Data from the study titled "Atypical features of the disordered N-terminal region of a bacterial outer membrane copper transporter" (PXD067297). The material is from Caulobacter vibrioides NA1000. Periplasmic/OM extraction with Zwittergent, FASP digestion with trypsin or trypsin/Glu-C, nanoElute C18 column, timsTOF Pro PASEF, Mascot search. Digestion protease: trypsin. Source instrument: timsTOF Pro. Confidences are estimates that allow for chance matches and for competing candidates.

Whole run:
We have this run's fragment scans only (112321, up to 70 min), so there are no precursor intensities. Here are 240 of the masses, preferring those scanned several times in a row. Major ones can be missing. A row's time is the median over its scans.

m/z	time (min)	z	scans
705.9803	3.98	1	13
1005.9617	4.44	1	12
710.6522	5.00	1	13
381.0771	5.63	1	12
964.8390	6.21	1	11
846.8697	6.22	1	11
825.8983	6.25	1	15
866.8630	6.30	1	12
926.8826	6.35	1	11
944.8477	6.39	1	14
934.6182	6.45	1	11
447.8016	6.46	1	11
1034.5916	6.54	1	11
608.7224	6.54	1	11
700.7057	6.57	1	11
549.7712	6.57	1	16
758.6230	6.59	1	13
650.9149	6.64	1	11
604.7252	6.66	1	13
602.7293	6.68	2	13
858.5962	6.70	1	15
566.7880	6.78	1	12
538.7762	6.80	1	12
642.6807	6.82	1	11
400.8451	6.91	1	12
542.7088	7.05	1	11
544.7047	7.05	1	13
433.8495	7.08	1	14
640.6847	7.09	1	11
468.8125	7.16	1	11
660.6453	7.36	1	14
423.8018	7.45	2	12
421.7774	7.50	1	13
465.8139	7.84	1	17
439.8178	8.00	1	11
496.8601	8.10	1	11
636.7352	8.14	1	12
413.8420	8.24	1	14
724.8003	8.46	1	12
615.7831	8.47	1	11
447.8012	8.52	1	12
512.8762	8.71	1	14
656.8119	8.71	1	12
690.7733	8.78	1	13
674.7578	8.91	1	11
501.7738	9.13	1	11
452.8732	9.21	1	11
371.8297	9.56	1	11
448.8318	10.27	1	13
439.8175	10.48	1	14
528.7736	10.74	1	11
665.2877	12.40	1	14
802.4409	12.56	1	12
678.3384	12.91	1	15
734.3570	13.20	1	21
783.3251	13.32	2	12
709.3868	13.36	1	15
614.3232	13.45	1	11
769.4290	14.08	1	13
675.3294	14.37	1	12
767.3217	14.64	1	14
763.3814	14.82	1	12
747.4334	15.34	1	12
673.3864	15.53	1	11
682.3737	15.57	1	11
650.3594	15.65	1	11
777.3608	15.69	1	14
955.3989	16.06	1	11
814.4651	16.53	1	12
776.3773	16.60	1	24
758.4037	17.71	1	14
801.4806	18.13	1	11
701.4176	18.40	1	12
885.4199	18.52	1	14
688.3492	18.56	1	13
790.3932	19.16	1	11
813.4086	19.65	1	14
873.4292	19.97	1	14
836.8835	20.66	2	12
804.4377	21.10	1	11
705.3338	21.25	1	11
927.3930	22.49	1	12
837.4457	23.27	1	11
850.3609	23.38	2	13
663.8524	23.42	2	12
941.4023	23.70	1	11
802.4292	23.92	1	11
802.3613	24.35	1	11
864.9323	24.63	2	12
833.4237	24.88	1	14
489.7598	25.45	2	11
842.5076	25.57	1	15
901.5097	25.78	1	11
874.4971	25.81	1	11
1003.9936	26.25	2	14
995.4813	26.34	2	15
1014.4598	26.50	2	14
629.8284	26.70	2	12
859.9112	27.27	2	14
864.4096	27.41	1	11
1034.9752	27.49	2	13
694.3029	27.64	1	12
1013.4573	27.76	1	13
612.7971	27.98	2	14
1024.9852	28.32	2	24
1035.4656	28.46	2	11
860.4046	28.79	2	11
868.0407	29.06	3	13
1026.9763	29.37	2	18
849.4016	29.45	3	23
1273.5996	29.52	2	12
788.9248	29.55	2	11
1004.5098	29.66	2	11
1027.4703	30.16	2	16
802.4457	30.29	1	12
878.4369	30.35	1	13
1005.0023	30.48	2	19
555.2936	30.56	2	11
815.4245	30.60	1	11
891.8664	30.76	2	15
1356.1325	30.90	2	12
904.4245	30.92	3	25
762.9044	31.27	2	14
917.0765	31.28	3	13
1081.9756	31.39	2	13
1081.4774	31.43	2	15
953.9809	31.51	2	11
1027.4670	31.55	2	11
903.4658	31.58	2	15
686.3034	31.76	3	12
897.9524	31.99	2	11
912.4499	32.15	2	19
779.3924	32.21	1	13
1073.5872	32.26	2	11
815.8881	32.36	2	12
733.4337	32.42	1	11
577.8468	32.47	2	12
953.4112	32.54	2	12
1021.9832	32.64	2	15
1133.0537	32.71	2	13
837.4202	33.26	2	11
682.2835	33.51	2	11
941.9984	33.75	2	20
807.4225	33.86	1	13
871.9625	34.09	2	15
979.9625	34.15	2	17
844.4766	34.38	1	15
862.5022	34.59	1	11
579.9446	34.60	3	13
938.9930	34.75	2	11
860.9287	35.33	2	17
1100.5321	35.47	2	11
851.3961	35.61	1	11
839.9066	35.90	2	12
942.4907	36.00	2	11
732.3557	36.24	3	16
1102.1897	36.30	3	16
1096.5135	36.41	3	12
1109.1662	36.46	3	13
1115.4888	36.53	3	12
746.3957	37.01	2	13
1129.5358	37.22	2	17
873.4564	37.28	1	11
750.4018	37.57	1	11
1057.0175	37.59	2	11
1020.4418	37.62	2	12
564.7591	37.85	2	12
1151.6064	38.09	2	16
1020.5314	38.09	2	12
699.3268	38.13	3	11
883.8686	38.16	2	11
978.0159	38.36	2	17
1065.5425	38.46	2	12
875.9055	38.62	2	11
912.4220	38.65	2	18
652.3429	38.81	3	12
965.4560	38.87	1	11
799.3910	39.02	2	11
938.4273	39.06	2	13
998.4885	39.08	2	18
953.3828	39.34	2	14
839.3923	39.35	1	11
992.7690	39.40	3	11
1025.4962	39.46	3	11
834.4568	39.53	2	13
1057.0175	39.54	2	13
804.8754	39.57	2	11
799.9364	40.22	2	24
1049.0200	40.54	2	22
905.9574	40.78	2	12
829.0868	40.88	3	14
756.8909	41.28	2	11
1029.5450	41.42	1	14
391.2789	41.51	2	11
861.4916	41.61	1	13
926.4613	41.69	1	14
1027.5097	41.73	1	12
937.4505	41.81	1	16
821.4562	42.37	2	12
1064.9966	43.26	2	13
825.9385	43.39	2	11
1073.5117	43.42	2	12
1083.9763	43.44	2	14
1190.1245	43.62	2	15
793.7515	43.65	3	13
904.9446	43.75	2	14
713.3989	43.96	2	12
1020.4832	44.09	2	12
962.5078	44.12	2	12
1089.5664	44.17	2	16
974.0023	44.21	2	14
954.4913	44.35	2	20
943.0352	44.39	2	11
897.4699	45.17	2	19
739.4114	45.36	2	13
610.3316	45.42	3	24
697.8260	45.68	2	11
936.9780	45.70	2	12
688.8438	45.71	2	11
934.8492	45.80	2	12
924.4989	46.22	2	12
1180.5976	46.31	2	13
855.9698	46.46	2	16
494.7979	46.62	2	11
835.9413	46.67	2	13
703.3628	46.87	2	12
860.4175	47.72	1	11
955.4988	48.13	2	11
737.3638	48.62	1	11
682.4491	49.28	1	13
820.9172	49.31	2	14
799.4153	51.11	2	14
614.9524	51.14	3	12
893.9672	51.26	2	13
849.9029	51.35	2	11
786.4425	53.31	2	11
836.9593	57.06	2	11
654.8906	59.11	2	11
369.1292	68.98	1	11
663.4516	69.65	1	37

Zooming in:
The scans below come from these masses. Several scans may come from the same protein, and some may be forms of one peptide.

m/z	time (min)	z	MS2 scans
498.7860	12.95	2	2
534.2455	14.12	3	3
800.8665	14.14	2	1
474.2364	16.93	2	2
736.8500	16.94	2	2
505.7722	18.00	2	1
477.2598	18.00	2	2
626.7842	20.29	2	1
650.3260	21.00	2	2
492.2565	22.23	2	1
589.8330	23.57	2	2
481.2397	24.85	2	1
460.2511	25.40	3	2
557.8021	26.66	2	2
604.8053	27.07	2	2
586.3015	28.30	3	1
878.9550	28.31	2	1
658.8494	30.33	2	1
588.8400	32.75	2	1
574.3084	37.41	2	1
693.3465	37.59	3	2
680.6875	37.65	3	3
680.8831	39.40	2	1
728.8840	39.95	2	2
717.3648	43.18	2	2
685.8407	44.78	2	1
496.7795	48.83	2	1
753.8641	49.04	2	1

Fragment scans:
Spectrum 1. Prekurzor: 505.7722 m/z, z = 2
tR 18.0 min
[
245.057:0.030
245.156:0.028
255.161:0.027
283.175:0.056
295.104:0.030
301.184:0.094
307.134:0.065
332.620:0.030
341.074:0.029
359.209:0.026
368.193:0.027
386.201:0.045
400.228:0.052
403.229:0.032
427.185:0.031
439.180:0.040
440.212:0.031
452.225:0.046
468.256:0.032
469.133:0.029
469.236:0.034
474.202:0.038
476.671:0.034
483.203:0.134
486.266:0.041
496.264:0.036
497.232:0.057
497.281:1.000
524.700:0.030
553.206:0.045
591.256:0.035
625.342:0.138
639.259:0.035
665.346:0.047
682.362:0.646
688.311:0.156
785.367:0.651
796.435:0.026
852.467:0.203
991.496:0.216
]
Ion assignments: 400.23 [y_4], 497.28 [y_5 +P], 625.34 [y_6 +Q], 682.36 [y_7 +G], 852.47 [y_9 +GL], 386.20 [b_5], 468.26 [y_10-H2O^2], 368.19 [b_5-H2O], 497.23 [b_6-NH3]
Peptide candidates: {"GTGLGQPGAPR": "99%"}
Protein: TonB-dependent receptor (CCNA_00210, A0A0H3C4Q2)

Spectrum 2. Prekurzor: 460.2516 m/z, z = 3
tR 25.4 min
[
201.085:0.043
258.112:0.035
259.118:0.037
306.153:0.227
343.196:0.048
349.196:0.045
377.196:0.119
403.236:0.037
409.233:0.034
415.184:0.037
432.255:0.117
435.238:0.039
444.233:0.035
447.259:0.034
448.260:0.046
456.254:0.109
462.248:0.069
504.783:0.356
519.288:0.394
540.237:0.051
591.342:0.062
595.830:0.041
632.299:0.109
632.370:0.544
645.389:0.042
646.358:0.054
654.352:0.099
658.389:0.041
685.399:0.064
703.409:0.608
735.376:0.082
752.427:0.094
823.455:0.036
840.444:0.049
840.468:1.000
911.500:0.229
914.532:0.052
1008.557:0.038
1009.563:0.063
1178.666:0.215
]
Ion assignments: 432.26 [y_4], 519.29 [y_5 +S], 632.37 [y_6 +L], 703.41 [y_7 +A], 840.47 [y_8 +H], 911.50 [y_9 +A], 456.25 [y_9^2], 1008.56 [y_10 +P], 504.78 [y_10^2], 1178.67 [y_12 +GL], 654.35 [y_13^2 +E], 201.09 [b_2 +AE], 258.11 [b_3 +G], 685.40 [y_7-H2O], 306.15 [int PAH], 343.20 [int ALSA], 377.20 [int PAHA]
Peptide candidates: {"AEGLPAHALSASVR": "99%"}
Protein: Histidinol dehydrogenase (hisD, Q9A5V1)

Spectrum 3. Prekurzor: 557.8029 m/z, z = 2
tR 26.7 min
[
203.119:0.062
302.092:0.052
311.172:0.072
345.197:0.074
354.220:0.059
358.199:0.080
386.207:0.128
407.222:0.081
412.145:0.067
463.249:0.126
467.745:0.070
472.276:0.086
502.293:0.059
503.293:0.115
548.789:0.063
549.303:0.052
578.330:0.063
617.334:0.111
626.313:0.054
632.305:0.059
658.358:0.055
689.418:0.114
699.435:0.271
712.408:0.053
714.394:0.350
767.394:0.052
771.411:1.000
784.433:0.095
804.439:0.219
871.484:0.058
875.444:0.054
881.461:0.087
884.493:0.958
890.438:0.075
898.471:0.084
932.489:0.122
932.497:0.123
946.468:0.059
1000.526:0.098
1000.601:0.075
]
Ion assignments: 503.29 [y_4], 617.33 [y_5 +N], 714.39 [y_6 +P], 771.41 [y_7 +G], 386.21 [y_7^2], 884.49 [y_8 +I], 203.12 [a_2]
Peptide candidates: {"MVIGPNQISR": "99%"}
Protein: Cobalt-zinc-cadmium resistance protein czcA (CCNA_02473, A0A0H3CC70)

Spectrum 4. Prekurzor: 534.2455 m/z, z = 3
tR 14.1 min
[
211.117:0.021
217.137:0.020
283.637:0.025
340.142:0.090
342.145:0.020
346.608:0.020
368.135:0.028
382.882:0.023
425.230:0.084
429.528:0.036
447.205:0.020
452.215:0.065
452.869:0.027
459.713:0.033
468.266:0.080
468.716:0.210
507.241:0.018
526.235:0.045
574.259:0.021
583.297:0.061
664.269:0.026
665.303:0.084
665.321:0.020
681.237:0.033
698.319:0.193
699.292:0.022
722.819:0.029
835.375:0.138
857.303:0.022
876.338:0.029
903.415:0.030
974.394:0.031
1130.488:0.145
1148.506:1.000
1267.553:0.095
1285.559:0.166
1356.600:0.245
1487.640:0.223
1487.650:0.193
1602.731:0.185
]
Ion assignments: 468.27 [y_4], 583.30 [y_5 +D], 698.32 [y_6 +D], 835.38 [y_7 +H], 468.72 [y_8^2 +T], 526.24 [y_9^2 +D], 1148.51 [y_10 +P], 1285.56 [y_11 +H], 1356.60 [y_12 +A], 452.87 [y_12^3], 1487.64 [y_13 +M], 665.30 [b_6], 903.42 [b_8 +TH], 452.22 [b_8^2], 664.27 [b_12^2], 283.64 [y_5-NH3^2], 459.71 [y_8-H2O^2], 1130.49 [y_10-H2O], 1267.55 [y_11-H2O], 217.14 [a_2], 340.14 [int MAH]
Peptide candidates: {"IMAHPDTHDDGHVR": "99%"}
Protein: Dimethylallyltransferase/geranyltranstransferase (CCNA_02150, A0A0H3C9P5)

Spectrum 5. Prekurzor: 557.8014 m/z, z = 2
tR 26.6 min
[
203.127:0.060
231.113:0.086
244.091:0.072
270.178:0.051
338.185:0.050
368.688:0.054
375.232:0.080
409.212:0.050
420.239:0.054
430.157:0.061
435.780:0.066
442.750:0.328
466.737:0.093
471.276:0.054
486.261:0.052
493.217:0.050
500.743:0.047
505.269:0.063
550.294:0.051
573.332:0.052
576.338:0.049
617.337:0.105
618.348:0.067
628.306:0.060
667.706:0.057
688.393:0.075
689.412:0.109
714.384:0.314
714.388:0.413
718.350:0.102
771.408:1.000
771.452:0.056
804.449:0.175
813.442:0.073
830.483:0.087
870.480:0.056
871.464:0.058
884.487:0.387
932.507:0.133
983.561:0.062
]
Same precursor as scan 3 and at about the same time. Shared peaks include scan 3's y_5, y_6, y_7 and y_8.
Ion assignments: 375.23 [y_3 +ISR], 617.34 [y_5 +NQ], 714.39 [y_6 +P], 771.41 [y_7 +G], 884.49 [y_8 +I], 442.75 [y_8^2], 983.56 [y_9 +V], 231.11 [b_2 +MV], 486.26 [y_4-NH3], 270.18 [int VIG]
Peptide candidates: {"MVIGPNQISR": "99%"}
Protein: Cobalt-zinc-cadmium resistance protein czcA (CCNA_02473, A0A0H3CC70)

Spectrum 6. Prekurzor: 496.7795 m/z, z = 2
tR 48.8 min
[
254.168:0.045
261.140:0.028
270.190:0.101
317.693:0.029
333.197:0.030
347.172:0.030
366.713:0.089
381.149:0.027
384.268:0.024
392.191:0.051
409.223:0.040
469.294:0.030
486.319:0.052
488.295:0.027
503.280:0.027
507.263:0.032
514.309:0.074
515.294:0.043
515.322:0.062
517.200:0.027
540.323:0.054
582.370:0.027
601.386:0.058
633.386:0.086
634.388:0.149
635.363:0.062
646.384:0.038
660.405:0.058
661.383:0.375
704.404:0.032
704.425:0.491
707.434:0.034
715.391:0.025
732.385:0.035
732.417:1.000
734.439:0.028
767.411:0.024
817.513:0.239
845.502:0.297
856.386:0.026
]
Ion assignments: 261.14 [y_2 +LE], 270.19 [b_2 +LR], 514.31 [b_4 +PF], 661.38 [b_5 +F], 732.42 [b_6 +A], 366.71 [b_6^2], 845.50 [b_7 +L], 715.39 [b_6-NH3], 486.32 [a_4], 633.39 [a_5], 704.43 [a_6]
Peptide candidates: {"LRPFFALE": "95%"}
Protein: Dimethylallyltransferase/geranyltranstransferase (CCNA_02150, A0A0H3C9P5)

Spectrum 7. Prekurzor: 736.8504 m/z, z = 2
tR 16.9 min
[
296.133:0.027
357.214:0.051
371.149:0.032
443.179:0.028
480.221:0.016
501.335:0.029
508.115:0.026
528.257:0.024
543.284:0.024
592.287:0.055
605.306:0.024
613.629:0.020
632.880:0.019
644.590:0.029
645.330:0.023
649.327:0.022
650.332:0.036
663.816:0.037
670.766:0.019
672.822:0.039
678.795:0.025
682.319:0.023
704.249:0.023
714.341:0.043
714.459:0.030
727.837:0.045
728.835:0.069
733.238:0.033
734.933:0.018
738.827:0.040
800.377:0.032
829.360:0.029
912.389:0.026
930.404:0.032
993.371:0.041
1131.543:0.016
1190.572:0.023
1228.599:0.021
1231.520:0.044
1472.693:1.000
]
Ion assignments: 829.36 [y_8], 930.40 [y_9 +T], 1231.52 [y_12 +DDA], 357.21 [b_3 +KID], 543.28 [b_5 +DA], 1131.54 [b_11], 912.39 [y_9-H2O], 727.84 [p-H2O^2]
Peptide candidates: {"KIDDATGVETTGHE": "70%"}
Protein: Cbb3-type cytochrome c oxidase subunit (ccoP, A0A0H3C806), if the peptide is right

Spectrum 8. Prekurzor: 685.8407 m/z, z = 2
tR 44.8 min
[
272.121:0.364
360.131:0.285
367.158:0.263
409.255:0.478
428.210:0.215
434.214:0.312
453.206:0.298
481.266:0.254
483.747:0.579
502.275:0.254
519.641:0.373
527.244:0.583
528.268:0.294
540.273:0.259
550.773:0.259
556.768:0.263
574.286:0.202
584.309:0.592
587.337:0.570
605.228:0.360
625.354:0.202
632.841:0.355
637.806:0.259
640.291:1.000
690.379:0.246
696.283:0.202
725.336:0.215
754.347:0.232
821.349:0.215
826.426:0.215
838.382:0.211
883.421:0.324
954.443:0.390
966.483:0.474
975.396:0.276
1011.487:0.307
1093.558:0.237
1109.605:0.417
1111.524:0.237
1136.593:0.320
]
Ion assignments: 587.34 [y_6], 527.24 [b_6], 883.42 [b_10], 954.44 [b_11 +A], 1011.49 [b_12 +G], 826.43 [y_9-H2O]
Peptide candidates: {"GSPADVDAAVAGVLE": "75%"}
Protein: Histidinol dehydrogenase (hisD, Q9A5V1), if the peptide is right

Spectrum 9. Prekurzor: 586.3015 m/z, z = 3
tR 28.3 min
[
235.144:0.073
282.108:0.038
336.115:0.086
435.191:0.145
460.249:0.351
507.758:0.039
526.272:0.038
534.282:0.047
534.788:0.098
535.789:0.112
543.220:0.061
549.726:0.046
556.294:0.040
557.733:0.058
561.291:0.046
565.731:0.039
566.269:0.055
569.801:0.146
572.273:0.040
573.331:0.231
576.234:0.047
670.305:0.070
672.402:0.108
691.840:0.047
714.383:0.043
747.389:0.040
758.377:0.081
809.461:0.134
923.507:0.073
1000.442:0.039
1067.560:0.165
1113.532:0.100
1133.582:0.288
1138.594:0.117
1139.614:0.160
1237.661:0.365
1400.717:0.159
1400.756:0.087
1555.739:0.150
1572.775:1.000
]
Ion assignments: 460.25 [y_4], 573.33 [y_5 +L], 672.40 [y_6 +V], 809.46 [y_7 +H], 923.51 [y_8 +N], 1067.56 [y_10 +GS], 534.28 [y_10^2], 1138.59 [y_11 +A], 569.80 [y_11^2], 1237.66 [y_12 +V], 1400.72 [y_13 +Y], 758.38 [y_14^2 +D], 1572.78 [y_15 +G], 561.29 [y_11-NH3^2], 1555.74 [y_15-NH3]
Peptide candidates: {"AIGDYVAGSNHVLPTSR": "99%"}
Protein: Histidinol dehydrogenase (hisD, Q9A5V1)

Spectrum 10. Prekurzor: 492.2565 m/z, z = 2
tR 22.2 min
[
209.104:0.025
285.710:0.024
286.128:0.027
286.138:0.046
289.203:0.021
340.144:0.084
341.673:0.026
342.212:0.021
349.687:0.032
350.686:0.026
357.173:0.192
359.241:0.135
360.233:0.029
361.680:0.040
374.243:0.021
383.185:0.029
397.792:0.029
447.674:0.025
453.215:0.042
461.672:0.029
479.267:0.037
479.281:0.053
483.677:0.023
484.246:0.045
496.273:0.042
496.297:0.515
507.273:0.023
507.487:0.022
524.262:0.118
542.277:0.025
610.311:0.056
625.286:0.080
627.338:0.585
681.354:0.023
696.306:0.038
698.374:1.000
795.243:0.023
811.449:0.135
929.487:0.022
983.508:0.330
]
Ion assignments: 359.24 [y_3 +ALR], 496.30 [y_4 +H], 627.34 [y_5 +M], 698.37 [y_6 +A], 349.69 [y_6^2], 811.45 [y_7 +I], 286.14 [b_3 +GDI], 357.17 [b_4 +A], 625.29 [b_6 +MH], 696.31 [b_7 +A], 342.21 [y_3-NH3], 479.27 [y_4-NH3], 610.31 [y_5-NH3], 681.35 [y_6-NH3], 983.51 [p], 209.10 [int HA], 340.14 [int AMH]
Peptide candidates: {"GDIAMHALR": "99%"}
Protein: Cobalt-zinc-cadmium resistance protein czcA (CCNA_02473, A0A0H3CC70)

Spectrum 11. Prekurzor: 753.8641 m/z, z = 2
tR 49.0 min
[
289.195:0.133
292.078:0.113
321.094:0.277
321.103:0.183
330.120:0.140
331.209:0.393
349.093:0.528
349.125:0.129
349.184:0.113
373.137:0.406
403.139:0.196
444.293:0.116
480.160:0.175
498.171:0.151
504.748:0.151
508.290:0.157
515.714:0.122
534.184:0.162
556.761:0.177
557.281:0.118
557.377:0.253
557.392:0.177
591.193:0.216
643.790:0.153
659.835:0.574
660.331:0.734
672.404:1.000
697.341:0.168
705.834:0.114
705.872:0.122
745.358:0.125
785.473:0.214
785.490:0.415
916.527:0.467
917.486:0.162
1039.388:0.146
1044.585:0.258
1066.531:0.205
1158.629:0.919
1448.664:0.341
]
Ion assignments: 331.21 [y_3 +GVR], 444.29 [y_4 +L], 557.38 [y_5 +L], 672.40 [y_6 +D], 785.49 [y_7 +I], 916.53 [y_8 +M], 1044.59 [y_9 +Q], 1158.63 [y_11 +GG], 659.84 [y_12^2 +C(cam)], 321.10 [a_3], 745.36 [p-NH3^2], 292.08 [int MC(cam)], 403.14 [int C(cam)GGQ], 660.33 [y_12^2 13C]
Peptide candidates: {"GMC(cam)GGQMIDLLGVR": "99%"}
Protein: Dimethylallyltransferase/geranyltranstransferase (CCNA_02150, A0A0H3C9P5)

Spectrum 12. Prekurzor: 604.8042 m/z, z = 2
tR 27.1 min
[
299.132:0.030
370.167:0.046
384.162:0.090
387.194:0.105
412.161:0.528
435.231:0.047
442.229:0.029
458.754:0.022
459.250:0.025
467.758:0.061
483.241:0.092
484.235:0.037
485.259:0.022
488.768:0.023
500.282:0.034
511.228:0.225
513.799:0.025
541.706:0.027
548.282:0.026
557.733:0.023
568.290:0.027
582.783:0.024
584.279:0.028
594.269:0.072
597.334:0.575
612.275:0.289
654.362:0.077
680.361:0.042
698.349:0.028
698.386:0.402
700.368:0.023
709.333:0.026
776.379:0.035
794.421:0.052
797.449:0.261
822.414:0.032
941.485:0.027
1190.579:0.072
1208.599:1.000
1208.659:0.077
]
Ion assignments: 387.19 [y_3 +PDR], 500.28 [y_4 +L], 597.33 [y_5 +P], 698.39 [y_6 +T], 797.45 [y_7 +V], 467.76 [y_8^2 +H], 412.16 [b_3 +(pyro)-QYH], 511.23 [b_4 +V], 612.28 [b_5 +T], 709.33 [b_6 +P], 822.41 [b_7 +L], 458.75 [y_8-H2O^2], 459.25 [y_8-NH3^2], 594.27 [b_5-H2O], 384.16 [a_3], 584.28 [a_5], 794.42 [a_7], 1208.60 [p], 435.23 [int HVTP]
Peptide candidates: {"(pyro)-QYHVTPLPDR": "99%"}
Protein: Cobalt-zinc-cadmium resistance protein czcA (CCNA_02473, A0A0H3CC70)

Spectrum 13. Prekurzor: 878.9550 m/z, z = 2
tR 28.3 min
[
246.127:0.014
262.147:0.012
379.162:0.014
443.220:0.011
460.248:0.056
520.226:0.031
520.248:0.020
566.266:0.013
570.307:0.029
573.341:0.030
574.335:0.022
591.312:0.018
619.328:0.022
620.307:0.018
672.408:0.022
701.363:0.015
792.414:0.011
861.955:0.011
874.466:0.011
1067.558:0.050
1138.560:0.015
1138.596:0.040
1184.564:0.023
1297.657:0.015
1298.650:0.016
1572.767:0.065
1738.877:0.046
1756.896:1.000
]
Same neutral mass as scan 9, at another charge and at about the same time. Shared peaks include that scan's y_4, y_5, y_6, y_10, y_11 and y_15.
Ion assignments: 262.15 [y_2 +SR], 460.25 [y_4 +PT], 573.34 [y_5 +L], 672.41 [y_6 +V], 1067.56 [y_10], 1138.60 [y_11 +A], 619.33 [y_12^2 +V], 1572.77 [y_15 +GDY], 520.25 [b_5], 1184.56 [b_12], 1297.66 [b_13 +L], 443.22 [y_4-NH3], 1756.90 [p], 1298.65 [b_13 13C]
Peptide candidates: {"AIGDYVAGSNHVLPTSR": "99%"}
Protein: Histidinol dehydrogenase (hisD, Q9A5V1)

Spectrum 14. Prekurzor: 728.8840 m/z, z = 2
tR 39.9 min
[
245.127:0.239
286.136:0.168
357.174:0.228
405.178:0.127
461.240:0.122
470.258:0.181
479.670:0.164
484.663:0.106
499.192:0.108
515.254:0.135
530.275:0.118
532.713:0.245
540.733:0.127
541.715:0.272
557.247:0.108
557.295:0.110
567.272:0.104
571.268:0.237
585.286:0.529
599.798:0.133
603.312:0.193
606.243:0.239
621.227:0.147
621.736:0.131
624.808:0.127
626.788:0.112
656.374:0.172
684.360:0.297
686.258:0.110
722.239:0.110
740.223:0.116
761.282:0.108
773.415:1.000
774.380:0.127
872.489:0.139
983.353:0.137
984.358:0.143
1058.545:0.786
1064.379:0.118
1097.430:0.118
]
Ion assignments: 603.31 [y_5], 773.42 [y_7 +GL], 872.49 [y_8 +V], 1058.55 [y_10 +AD], 286.14 [b_3 +VAD], 470.26 [b_5 +IA], 585.29 [b_6 +D], 684.36 [b_7 +V], 567.27 [b_6-H2O], 557.30 [a_6], 357.17 [int GLGE]
Peptide candidates: {"VADIADVGLGEELR": "90%"}
Protein: Cobalt-zinc-cadmium resistance protein czcA (CCNA_02473, A0A0H3CC70)

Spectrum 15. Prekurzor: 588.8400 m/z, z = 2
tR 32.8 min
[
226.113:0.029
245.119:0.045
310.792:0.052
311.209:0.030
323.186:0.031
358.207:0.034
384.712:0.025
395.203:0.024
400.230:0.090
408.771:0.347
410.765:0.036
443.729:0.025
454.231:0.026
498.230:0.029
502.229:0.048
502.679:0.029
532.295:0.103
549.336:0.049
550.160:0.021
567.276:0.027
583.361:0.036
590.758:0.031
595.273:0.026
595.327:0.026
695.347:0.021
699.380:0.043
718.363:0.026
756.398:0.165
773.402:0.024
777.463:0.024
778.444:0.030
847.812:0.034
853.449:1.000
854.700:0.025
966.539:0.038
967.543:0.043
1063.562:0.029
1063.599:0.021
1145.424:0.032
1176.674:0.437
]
Ion assignments: 400.23 [y_3 +QPR], 699.38 [y_6 +AID], 756.40 [y_7 +G], 853.45 [y_8 +P], 966.54 [y_9 +L], 1063.60 [y_10 +P], 532.30 [y_10^2], 549.34 [b_6], 777.46 [b_8 +ID], 498.23 [y_4-NH3], 1176.67 [p], 454.23 [int IDQP], 967.54 [y_9 13C]
Peptide candidates: {"IPLPGAIDQPR": "99%"}
Protein: Cobalt-zinc-cadmium resistance protein czcA (CCNA_02473, A0A0H3CC70)

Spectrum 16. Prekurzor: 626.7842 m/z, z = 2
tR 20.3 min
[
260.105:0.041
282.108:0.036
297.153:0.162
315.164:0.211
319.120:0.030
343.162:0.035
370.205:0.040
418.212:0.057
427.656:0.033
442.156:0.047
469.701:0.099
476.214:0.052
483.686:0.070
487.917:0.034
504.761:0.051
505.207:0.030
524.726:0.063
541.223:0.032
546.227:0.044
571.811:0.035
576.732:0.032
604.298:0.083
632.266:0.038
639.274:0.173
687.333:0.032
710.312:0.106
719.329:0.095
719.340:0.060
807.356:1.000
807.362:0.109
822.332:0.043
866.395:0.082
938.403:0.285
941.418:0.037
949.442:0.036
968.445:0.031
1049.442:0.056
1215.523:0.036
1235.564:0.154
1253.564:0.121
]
Ion assignments: 476.21 [y_4], 639.27 [y_5 +Y], 710.31 [y_6 +A], 807.36 [y_7 +P], 938.40 [y_8 +M], 469.70 [y_8^2], 315.16 [b_3 +VSQ], 1049.44 [y_9-NH3], 524.73 [y_9-H2O^2], 297.15 [b_3-H2O]
Peptide candidates: {"VSQMPAYGRDE": "99%"}
Protein: Cbb3-type cytochrome c oxidase subunit (ccoP, A0A0H3C806)

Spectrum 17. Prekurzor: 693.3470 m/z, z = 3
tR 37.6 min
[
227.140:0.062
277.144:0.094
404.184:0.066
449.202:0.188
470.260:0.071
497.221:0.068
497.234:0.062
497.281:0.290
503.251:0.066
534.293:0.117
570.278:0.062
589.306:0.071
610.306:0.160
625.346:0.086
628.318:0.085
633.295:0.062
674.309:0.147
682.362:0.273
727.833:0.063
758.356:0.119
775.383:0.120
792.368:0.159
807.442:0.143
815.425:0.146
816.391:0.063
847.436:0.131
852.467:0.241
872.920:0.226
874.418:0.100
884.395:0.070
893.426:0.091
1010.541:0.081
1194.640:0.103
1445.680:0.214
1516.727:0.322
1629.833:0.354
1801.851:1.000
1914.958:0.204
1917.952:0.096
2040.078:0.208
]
Ion assignments: no ion series assigned
Peptide candidates: no reliable match

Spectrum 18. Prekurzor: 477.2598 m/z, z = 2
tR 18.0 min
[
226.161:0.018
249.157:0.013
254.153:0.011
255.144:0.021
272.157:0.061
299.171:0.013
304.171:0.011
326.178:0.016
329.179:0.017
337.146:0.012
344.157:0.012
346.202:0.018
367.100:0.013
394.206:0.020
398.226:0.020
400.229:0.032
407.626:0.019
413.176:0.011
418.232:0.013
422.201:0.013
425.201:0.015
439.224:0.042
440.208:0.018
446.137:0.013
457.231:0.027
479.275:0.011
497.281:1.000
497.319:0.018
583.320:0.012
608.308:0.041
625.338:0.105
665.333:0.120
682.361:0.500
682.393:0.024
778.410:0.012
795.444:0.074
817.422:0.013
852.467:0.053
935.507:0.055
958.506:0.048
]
Compared with scan 1, the neutral mass is about 57.02 Da lighter. Recurring here: scan 1's y_4, y_5, y_6 and y_9. Moved by the same mass: that scan's b_5 to 329.18 (b_4 here).
Ion assignments: 400.23 [y_4], 497.28 [y_5 +P], 625.34 [y_6 +Q], 795.44 [y_8 +LG], 398.23 [y_8^2], 852.47 [y_9 +G], 272.16 [b_3 +TGL], 329.18 [b_4 +G], 255.14 [y_2-NH3], 326.18 [y_3-NH3], 608.31 [y_6-NH3], 778.41 [y_8-NH3], 439.22 [b_5-H2O], 440.21 [b_5-NH3], 299.17 [int LGQ]
Peptide candidates: {"TGLGQPGAPR": "99%"}
Protein: TonB-dependent receptor (CCNA_00210, A0A0H3C4Q2)

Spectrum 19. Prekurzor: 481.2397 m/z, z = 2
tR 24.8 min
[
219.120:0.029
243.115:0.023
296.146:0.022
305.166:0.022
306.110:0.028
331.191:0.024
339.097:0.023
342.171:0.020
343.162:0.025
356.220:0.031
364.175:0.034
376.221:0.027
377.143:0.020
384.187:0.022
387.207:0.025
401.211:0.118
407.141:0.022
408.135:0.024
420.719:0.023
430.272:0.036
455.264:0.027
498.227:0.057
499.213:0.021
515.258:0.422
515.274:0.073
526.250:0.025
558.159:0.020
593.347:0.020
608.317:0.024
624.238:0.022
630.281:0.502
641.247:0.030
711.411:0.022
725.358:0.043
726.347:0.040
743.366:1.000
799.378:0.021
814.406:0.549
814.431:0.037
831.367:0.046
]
Ion assignments: 401.21 [y_3 +PER], 515.26 [y_4 +N], 630.28 [y_5 +D], 743.37 [y_6 +L], 814.41 [y_7 +A], 384.19 [y_3-NH3], 498.23 [y_4-NH3], 725.36 [y_6-H2O], 726.35 [y_6-NH3], 343.16 [int LDN]
Peptide candidates: {"FALDNPER": "99%"}
Protein: Histidinol dehydrogenase (hisD, Q9A5V1)

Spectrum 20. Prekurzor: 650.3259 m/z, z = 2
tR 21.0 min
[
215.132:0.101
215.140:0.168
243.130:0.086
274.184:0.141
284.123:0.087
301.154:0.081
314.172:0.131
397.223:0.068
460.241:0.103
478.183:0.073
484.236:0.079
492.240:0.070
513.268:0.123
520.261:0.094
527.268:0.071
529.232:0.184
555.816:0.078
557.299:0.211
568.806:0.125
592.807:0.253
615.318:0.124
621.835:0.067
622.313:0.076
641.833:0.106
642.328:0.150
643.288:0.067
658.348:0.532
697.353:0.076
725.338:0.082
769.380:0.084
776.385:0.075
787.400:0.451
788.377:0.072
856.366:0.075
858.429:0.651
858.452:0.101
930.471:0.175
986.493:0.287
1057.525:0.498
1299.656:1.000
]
Ion assignments: 274.18 [y_2 +VR], 557.30 [y_5 +PAD], 658.35 [y_6 +T], 787.40 [y_7 +E], 858.43 [y_8 +A], 986.49 [y_10 +GA], 1057.53 [y_11 +A], 243.13 [b_2 +IE], 314.17 [b_3 +A], 513.27 [b_6 +GAA], 769.38 [y_7-H2O], 520.26 [y_11-H2O^2], 725.34 [b_8-H2O], 215.14 [a_2], 1299.66 [p], 284.12 [int PAD]
Peptide candidates: {"IEAGAAETPADVR": "99%"}
Protein: Histidinol dehydrogenase (hisD, Q9A5V1)

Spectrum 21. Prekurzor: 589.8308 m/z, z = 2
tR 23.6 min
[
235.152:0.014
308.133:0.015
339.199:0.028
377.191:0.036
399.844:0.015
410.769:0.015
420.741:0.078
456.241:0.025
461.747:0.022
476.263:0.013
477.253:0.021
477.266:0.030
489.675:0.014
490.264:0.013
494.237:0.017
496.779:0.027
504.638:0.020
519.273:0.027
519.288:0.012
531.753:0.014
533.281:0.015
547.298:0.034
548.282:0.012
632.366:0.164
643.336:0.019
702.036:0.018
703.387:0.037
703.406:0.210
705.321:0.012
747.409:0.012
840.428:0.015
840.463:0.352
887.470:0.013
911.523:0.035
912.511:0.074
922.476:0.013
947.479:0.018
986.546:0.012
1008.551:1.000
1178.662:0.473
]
Against scan 2, the neutral mass is about 200.09 Da lighter. The peaks in common include scan 2's y_5, y_6, y_7, y_8 and y_10.
Ion assignments: 519.29 [y_5], 632.37 [y_6 +L], 703.41 [y_7 +A], 840.46 [y_8 +H], 420.74 [y_8^2], 1008.55 [y_10 +PA], 339.20 [b_4], 476.26 [b_5 +H], 547.30 [b_6 +A], 747.41 [b_8 +LS], 887.47 [b_10-H2O], 986.55 [b_11-H2O], 1178.66 [p], 377.19 [int PAHA]
Peptide candidates: {"GLPAHALSASVR": "99%"}
Protein: Histidinol dehydrogenase (hisD, Q9A5V1)

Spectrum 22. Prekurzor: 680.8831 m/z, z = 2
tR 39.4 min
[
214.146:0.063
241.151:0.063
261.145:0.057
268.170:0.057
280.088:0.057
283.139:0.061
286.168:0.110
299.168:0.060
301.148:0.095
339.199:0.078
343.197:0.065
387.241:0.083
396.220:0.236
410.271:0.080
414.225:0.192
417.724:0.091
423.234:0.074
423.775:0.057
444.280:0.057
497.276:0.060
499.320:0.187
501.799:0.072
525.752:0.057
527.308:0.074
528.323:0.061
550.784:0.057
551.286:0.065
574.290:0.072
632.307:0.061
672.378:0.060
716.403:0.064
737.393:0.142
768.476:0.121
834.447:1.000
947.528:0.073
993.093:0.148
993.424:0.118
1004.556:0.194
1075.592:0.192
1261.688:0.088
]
Ion assignments: 737.39 [y_6], 834.45 [y_7 +P], 417.72 [y_7^2], 947.53 [y_8 +L], 1004.56 [y_9 +G], 1075.59 [y_10 +A], 268.17 [b_3-H2O], 339.20 [b_4-H2O], 396.22 [b_5-H2O], 672.38 [p-NH3^2]
Peptide candidates: {"TAIAGLPGLQYTR": "90%"}
Protein: Cobalt-zinc-cadmium resistance protein czcA (CCNA_02473, A0A0H3CC70)

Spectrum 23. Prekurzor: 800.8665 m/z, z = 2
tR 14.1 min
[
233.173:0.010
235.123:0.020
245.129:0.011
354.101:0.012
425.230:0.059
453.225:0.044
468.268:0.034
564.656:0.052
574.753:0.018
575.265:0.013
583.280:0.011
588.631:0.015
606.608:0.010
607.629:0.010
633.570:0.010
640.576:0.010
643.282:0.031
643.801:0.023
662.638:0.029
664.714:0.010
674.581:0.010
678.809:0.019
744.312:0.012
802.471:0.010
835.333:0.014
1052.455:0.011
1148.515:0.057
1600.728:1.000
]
Ion assignments: 468.27 [y_4], 583.28 [y_5 +D], 1148.52 [y_10], 574.75 [y_10^2], 643.28 [y_11^2 +H], 678.81 [y_12^2 +A], 744.31 [y_13^2 +M], 245.13 [b_2 +IM], 453.23 [b_4 +AH], 425.23 [a_4], 1600.73 [p]
Peptide candidates: {"IMAHPDTHDDGHVR": "90%"}
Protein: Dimethylallyltransferase/geranyltranstransferase (CCNA_02150, A0A0H3C9P5)

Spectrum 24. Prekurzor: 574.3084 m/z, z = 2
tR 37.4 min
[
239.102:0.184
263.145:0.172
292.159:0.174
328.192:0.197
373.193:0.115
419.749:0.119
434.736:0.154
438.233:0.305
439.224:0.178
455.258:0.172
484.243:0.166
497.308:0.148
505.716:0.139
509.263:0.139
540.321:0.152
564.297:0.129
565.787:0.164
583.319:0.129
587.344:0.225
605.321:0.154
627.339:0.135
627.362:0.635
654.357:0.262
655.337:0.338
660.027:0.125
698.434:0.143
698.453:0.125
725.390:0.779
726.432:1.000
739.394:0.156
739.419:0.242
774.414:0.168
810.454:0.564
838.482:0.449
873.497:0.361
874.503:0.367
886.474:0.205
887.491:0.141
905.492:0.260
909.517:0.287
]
Ion assignments: 239.10 [y_2 +YG], 484.24 [b_6], 583.32 [b_7 +V], 654.36 [b_8 +A], 725.39 [b_9 +A], 838.48 [b_10 +L], 909.52 [b_11 +A], 565.79 [p-NH3^2]
Peptide candidates: {"VGGAQAVAALAYG": "99%"}
Protein: Histidinol dehydrogenase (hisD, Q9A5V1)

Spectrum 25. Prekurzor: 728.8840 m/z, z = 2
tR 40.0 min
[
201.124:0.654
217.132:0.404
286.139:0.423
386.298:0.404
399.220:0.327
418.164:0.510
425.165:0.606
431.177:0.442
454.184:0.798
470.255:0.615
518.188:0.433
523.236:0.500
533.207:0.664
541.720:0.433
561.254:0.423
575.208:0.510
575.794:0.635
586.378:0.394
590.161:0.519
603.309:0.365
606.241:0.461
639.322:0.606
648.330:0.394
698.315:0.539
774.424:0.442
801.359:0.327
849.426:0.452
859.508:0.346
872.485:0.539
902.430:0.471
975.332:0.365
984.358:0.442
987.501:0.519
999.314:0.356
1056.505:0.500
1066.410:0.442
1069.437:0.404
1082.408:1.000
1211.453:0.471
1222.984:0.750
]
Same precursor as scan 14 and at about the same time. Recurring here: scan 14's b_3, b_5, y_5 and y_8.
Ion assignments: 603.31 [y_5], 872.49 [y_8 +VGL], 987.50 [y_9 +D], 286.14 [b_3 +VAD], 399.22 [b_4 +I], 470.26 [b_5 +A]
Peptide candidates: {"VADIADVGLGEELR": "90%"}
Protein: Cobalt-zinc-cadmium resistance protein czcA (CCNA_02473, A0A0H3CC70)

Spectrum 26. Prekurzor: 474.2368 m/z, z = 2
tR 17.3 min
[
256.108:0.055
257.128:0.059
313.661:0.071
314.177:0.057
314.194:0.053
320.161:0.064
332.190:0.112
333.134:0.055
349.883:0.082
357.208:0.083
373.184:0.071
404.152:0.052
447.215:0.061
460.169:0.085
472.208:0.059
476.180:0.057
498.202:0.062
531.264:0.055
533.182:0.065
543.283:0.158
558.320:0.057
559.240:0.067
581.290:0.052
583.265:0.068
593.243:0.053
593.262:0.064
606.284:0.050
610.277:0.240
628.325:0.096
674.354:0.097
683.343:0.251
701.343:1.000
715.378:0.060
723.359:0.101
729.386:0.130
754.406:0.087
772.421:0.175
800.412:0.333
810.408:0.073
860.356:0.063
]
Ion assignments: 357.21 [b_3 +KID], 543.28 [b_5 +DA], 701.34 [b_7 +TG], 800.41 [b_8 +V], 313.66 [b_6-H2O^2], 683.34 [b_7-H2O], 772.42 [a_8]
Peptide candidates: {"KIDDATGVE": "90%"}
Protein: Cbb3-type cytochrome c oxidase subunit (ccoP, A0A0H3C806)

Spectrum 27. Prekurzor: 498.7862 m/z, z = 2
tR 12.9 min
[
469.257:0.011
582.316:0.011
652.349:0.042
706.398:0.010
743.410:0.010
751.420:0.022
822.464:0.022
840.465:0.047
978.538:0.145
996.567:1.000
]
Ion assignments: 743.41 [y_8], 840.47 [y_9 +P], 652.35 [b_7], 751.42 [b_8 +V], 822.46 [b_9 +A], 996.57 [p]
Peptide candidates: {"RPANAAAVAR": "90%"}
Protein: Cbb3-type cytochrome c oxidase subunit (ccoP, A0A0H3C806)

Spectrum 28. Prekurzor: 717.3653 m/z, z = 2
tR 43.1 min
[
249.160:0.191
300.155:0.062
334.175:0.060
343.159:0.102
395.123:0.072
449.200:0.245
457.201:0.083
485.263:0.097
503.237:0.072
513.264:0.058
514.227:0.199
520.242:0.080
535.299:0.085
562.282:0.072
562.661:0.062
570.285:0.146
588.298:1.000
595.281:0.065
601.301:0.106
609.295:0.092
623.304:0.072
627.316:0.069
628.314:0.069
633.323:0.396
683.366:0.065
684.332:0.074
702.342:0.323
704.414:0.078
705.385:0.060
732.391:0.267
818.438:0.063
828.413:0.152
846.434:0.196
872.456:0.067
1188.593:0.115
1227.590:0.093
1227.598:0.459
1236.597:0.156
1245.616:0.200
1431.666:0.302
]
Ion assignments: 588.30 [y_7], 702.34 [y_8 +N], 872.46 [y_10 +AV], 334.18 [b_3 +YLG], 449.20 [b_4 +D], 562.28 [b_5 +L], 633.32 [b_6 +A], 732.39 [b_7 +V], 846.43 [b_8 +N], 1188.59 [b_12], 1245.62 [b_13 +G], 570.29 [y_7-H2O], 684.33 [y_8-H2O], 828.41 [b_8-H2O], 1227.60 [b_13-H2O], 249.16 [a_2], 818.44 [a_8], 300.16 [int DLA], 343.16 [int PSGT], 513.26 [int PSGTGL]
Peptide candidates: {"YLGDLAVNPSGTGLG": "99%"}
Protein: TonB-dependent receptor (CCNA_00210, A0A0H3C4Q2)

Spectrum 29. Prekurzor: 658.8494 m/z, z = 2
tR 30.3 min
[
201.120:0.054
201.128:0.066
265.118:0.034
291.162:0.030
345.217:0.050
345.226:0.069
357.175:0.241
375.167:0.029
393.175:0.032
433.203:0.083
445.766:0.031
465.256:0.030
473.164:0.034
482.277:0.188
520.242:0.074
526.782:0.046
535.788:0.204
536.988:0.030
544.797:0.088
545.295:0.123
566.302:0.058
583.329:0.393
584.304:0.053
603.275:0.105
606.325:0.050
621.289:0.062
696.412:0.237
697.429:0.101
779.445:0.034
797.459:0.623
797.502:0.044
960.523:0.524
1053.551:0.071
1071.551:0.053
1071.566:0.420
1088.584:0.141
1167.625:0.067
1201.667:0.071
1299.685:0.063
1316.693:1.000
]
Ion assignments: 345.23 [y_3 +GIR], 482.28 [y_4 +H], 583.33 [y_5 +T], 696.41 [y_6 +I], 797.46 [y_7 +T], 960.52 [y_8 +Y], 1088.58 [y_9 +Q], 544.80 [y_9^2], 1201.67 [y_10 +I], 357.18 [b_3 +DIQ], 520.24 [b_4 +Y], 621.29 [b_5 +T], 465.26 [y_4-NH3], 566.30 [y_5-NH3], 779.45 [y_7-H2O], 1071.55 [y_9-NH3], 535.79 [y_9-H2O^2], 603.28 [b_5-H2O], 201.12 [a_2], 1316.69 [p], 265.12 [int YT], 375.17 [int QYT-H2O], 393.18 [int QYT]
Peptide candidates: {"DIQYTITHGIR": "99%"}
Protein: Cbb3-type cytochrome c oxidase subunit (ccoP, A0A0H3C806)

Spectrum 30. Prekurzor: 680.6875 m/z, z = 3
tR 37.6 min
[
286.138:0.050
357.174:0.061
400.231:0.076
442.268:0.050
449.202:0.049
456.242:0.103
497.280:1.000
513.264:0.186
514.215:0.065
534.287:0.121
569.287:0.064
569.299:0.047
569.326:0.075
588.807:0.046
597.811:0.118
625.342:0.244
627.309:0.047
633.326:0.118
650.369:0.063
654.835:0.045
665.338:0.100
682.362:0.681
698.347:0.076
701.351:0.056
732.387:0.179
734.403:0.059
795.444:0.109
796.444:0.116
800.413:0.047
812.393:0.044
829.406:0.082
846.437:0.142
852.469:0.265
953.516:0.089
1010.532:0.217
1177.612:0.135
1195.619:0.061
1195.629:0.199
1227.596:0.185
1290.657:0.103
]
Against scan 28, this peptide measures about 606.32 Da heavier. The peaks in common include scan 28's b_4, b_6, b_7 and b_8.
Ion assignments: 400.23 [y_4], 497.28 [y_5 +P], 625.34 [y_6 +Q], 682.36 [y_7 +G], 795.44 [y_8 +L], 852.47 [y_9 +G], 953.52 [y_10 +T], 1010.53 [y_11 +G], 597.81 [y_13^2 +PS], 654.84 [y_14^2 +N], 796.44 [y_17^2 +LAV], 449.20 [b_4], 633.33 [b_6 +LA], 732.39 [b_7 +V], 846.44 [b_8 +N], 665.34 [y_7-NH3], 1177.61 [y_13-NH3], 588.81 [y_13-H2O^2], 1290.66 [y_14-H2O], 829.41 [b_8-NH3], 1227.60 [b_13-H2O], 286.14 [int LGD], 357.17 [int GDLA], 513.26 [int PSGTGL]
Peptide candidates: {"YLGDLAVNPSGTGLGQPGAPR": "99%"}
Protein: TonB-dependent receptor (CCNA_00210, A0A0H3C4Q2)

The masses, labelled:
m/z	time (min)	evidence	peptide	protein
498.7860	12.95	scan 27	RPANAAAVAR	ccoP
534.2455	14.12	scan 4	IMAHPDTHDDGHVR	Dimethylallyltransferase/geranyltranstransferase (A0A0H3C9P5)
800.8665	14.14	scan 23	IMAHPDTHDDGHVR	Dimethylallyltransferase/geranyltranstransferase (A0A0H3C9P5)
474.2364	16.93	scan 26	KIDDATGVE	ccoP
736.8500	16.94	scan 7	KIDDATGVETTGHE (uncertain)	ccoP, if the peptide is right
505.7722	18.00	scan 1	GTGLGQPGAPR	TonB-dependent receptor (A0A0H3C4Q2)
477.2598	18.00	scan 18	TGLGQPGAPR	TonB-dependent receptor (A0A0H3C4Q2)
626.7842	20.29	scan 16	VSQMPAYGRDE	ccoP
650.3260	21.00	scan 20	IEAGAAETPADVR	hisD
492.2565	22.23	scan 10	GDIAMHALR	Cobalt-zinc-cadmium resistance protein czcA (A0A0H3CC70)
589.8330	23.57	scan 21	GLPAHALSASVR	hisD
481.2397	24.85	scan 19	FALDNPER	hisD
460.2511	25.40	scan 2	AEGLPAHALSASVR	hisD
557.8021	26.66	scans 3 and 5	MVIGPNQISR	Cobalt-zinc-cadmium resistance protein czcA (A0A0H3CC70)
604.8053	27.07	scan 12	(pyro)-QYHVTPLPDR	Cobalt-zinc-cadmium resistance protein czcA (A0A0H3CC70)
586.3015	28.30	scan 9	AIGDYVAGSNHVLPTSR	hisD
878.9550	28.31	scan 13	AIGDYVAGSNHVLPTSR	hisD
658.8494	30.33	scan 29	DIQYTITHGIR	ccoP
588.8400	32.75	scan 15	IPLPGAIDQPR	Cobalt-zinc-cadmium resistance protein czcA (A0A0H3CC70)
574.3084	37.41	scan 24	VGGAQAVAALAYG	hisD
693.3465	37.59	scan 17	unlabelled	-
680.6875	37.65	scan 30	YLGDLAVNPSGTGLGQPGAPR	TonB-dependent receptor (A0A0H3C4Q2)
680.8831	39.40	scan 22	TAIAGLPGLQYTR	Cobalt-zinc-cadmium resistance protein czcA (A0A0H3CC70)
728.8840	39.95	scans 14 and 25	VADIADVGLGEELR	Cobalt-zinc-cadmium resistance protein czcA (A0A0H3CC70)
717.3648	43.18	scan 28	YLGDLAVNPSGTGLG	TonB-dependent receptor (A0A0H3C4Q2)
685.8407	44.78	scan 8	GSPADVDAAVAGVLE (uncertain)	hisD, if the peptide is right
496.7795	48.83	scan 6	LRPFFALE	Dimethylallyltransferase/geranyltranstransferase (A0A0H3C9P5)
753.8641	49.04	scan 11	GMC(cam)GGQMIDLLGVR	Dimethylallyltransferase/geranyltranstransferase (A0A0H3C9P5)

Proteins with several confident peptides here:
- Scans 1, 18, 28 and 30: 4 peptides of TonB-dependent receptor (CCNA_00210, A0A0H3C4Q2). These scans cover residues 773-793 of its 803 residues.
- Scans 2, 9, 13, 19, 20, 21 and 24: 6 peptides of Histidinol dehydrogenase (hisD, Q9A5V1). These scans cover residues 72-84, 184-196, 327-334, 354-370 and 410-423 of its 428 residues. Scan 8 may belong here too.
- Scans 3, 5, 10, 12, 14, 15, 22 and 25: 6 peptides of Cobalt-zinc-cadmium resistance protein czcA (CCNA_02473, A0A0H3CC70). These scans cover residues 85-97, 207-216, 279-292, 583-591, 805-815 and 828-837 of its 1057 residues.
- Scans 4, 6, 11 and 23: 3 peptides of Dimethylallyltransferase/geranyltranstransferase (CCNA_02150, A0A0H3C9P5). These scans cover residues 48-55, 125-138 and 153-166 of its 294 residues.
- Scans 16, 26, 27 and 29: 4 peptides of Cbb3-type cytochrome c oxidase subunit (ccoP, A0A0H3C806). These scans cover residues 5-13, 151-161, 169-179 and 199-208 of its 288 residues. Scan 7 may belong here too.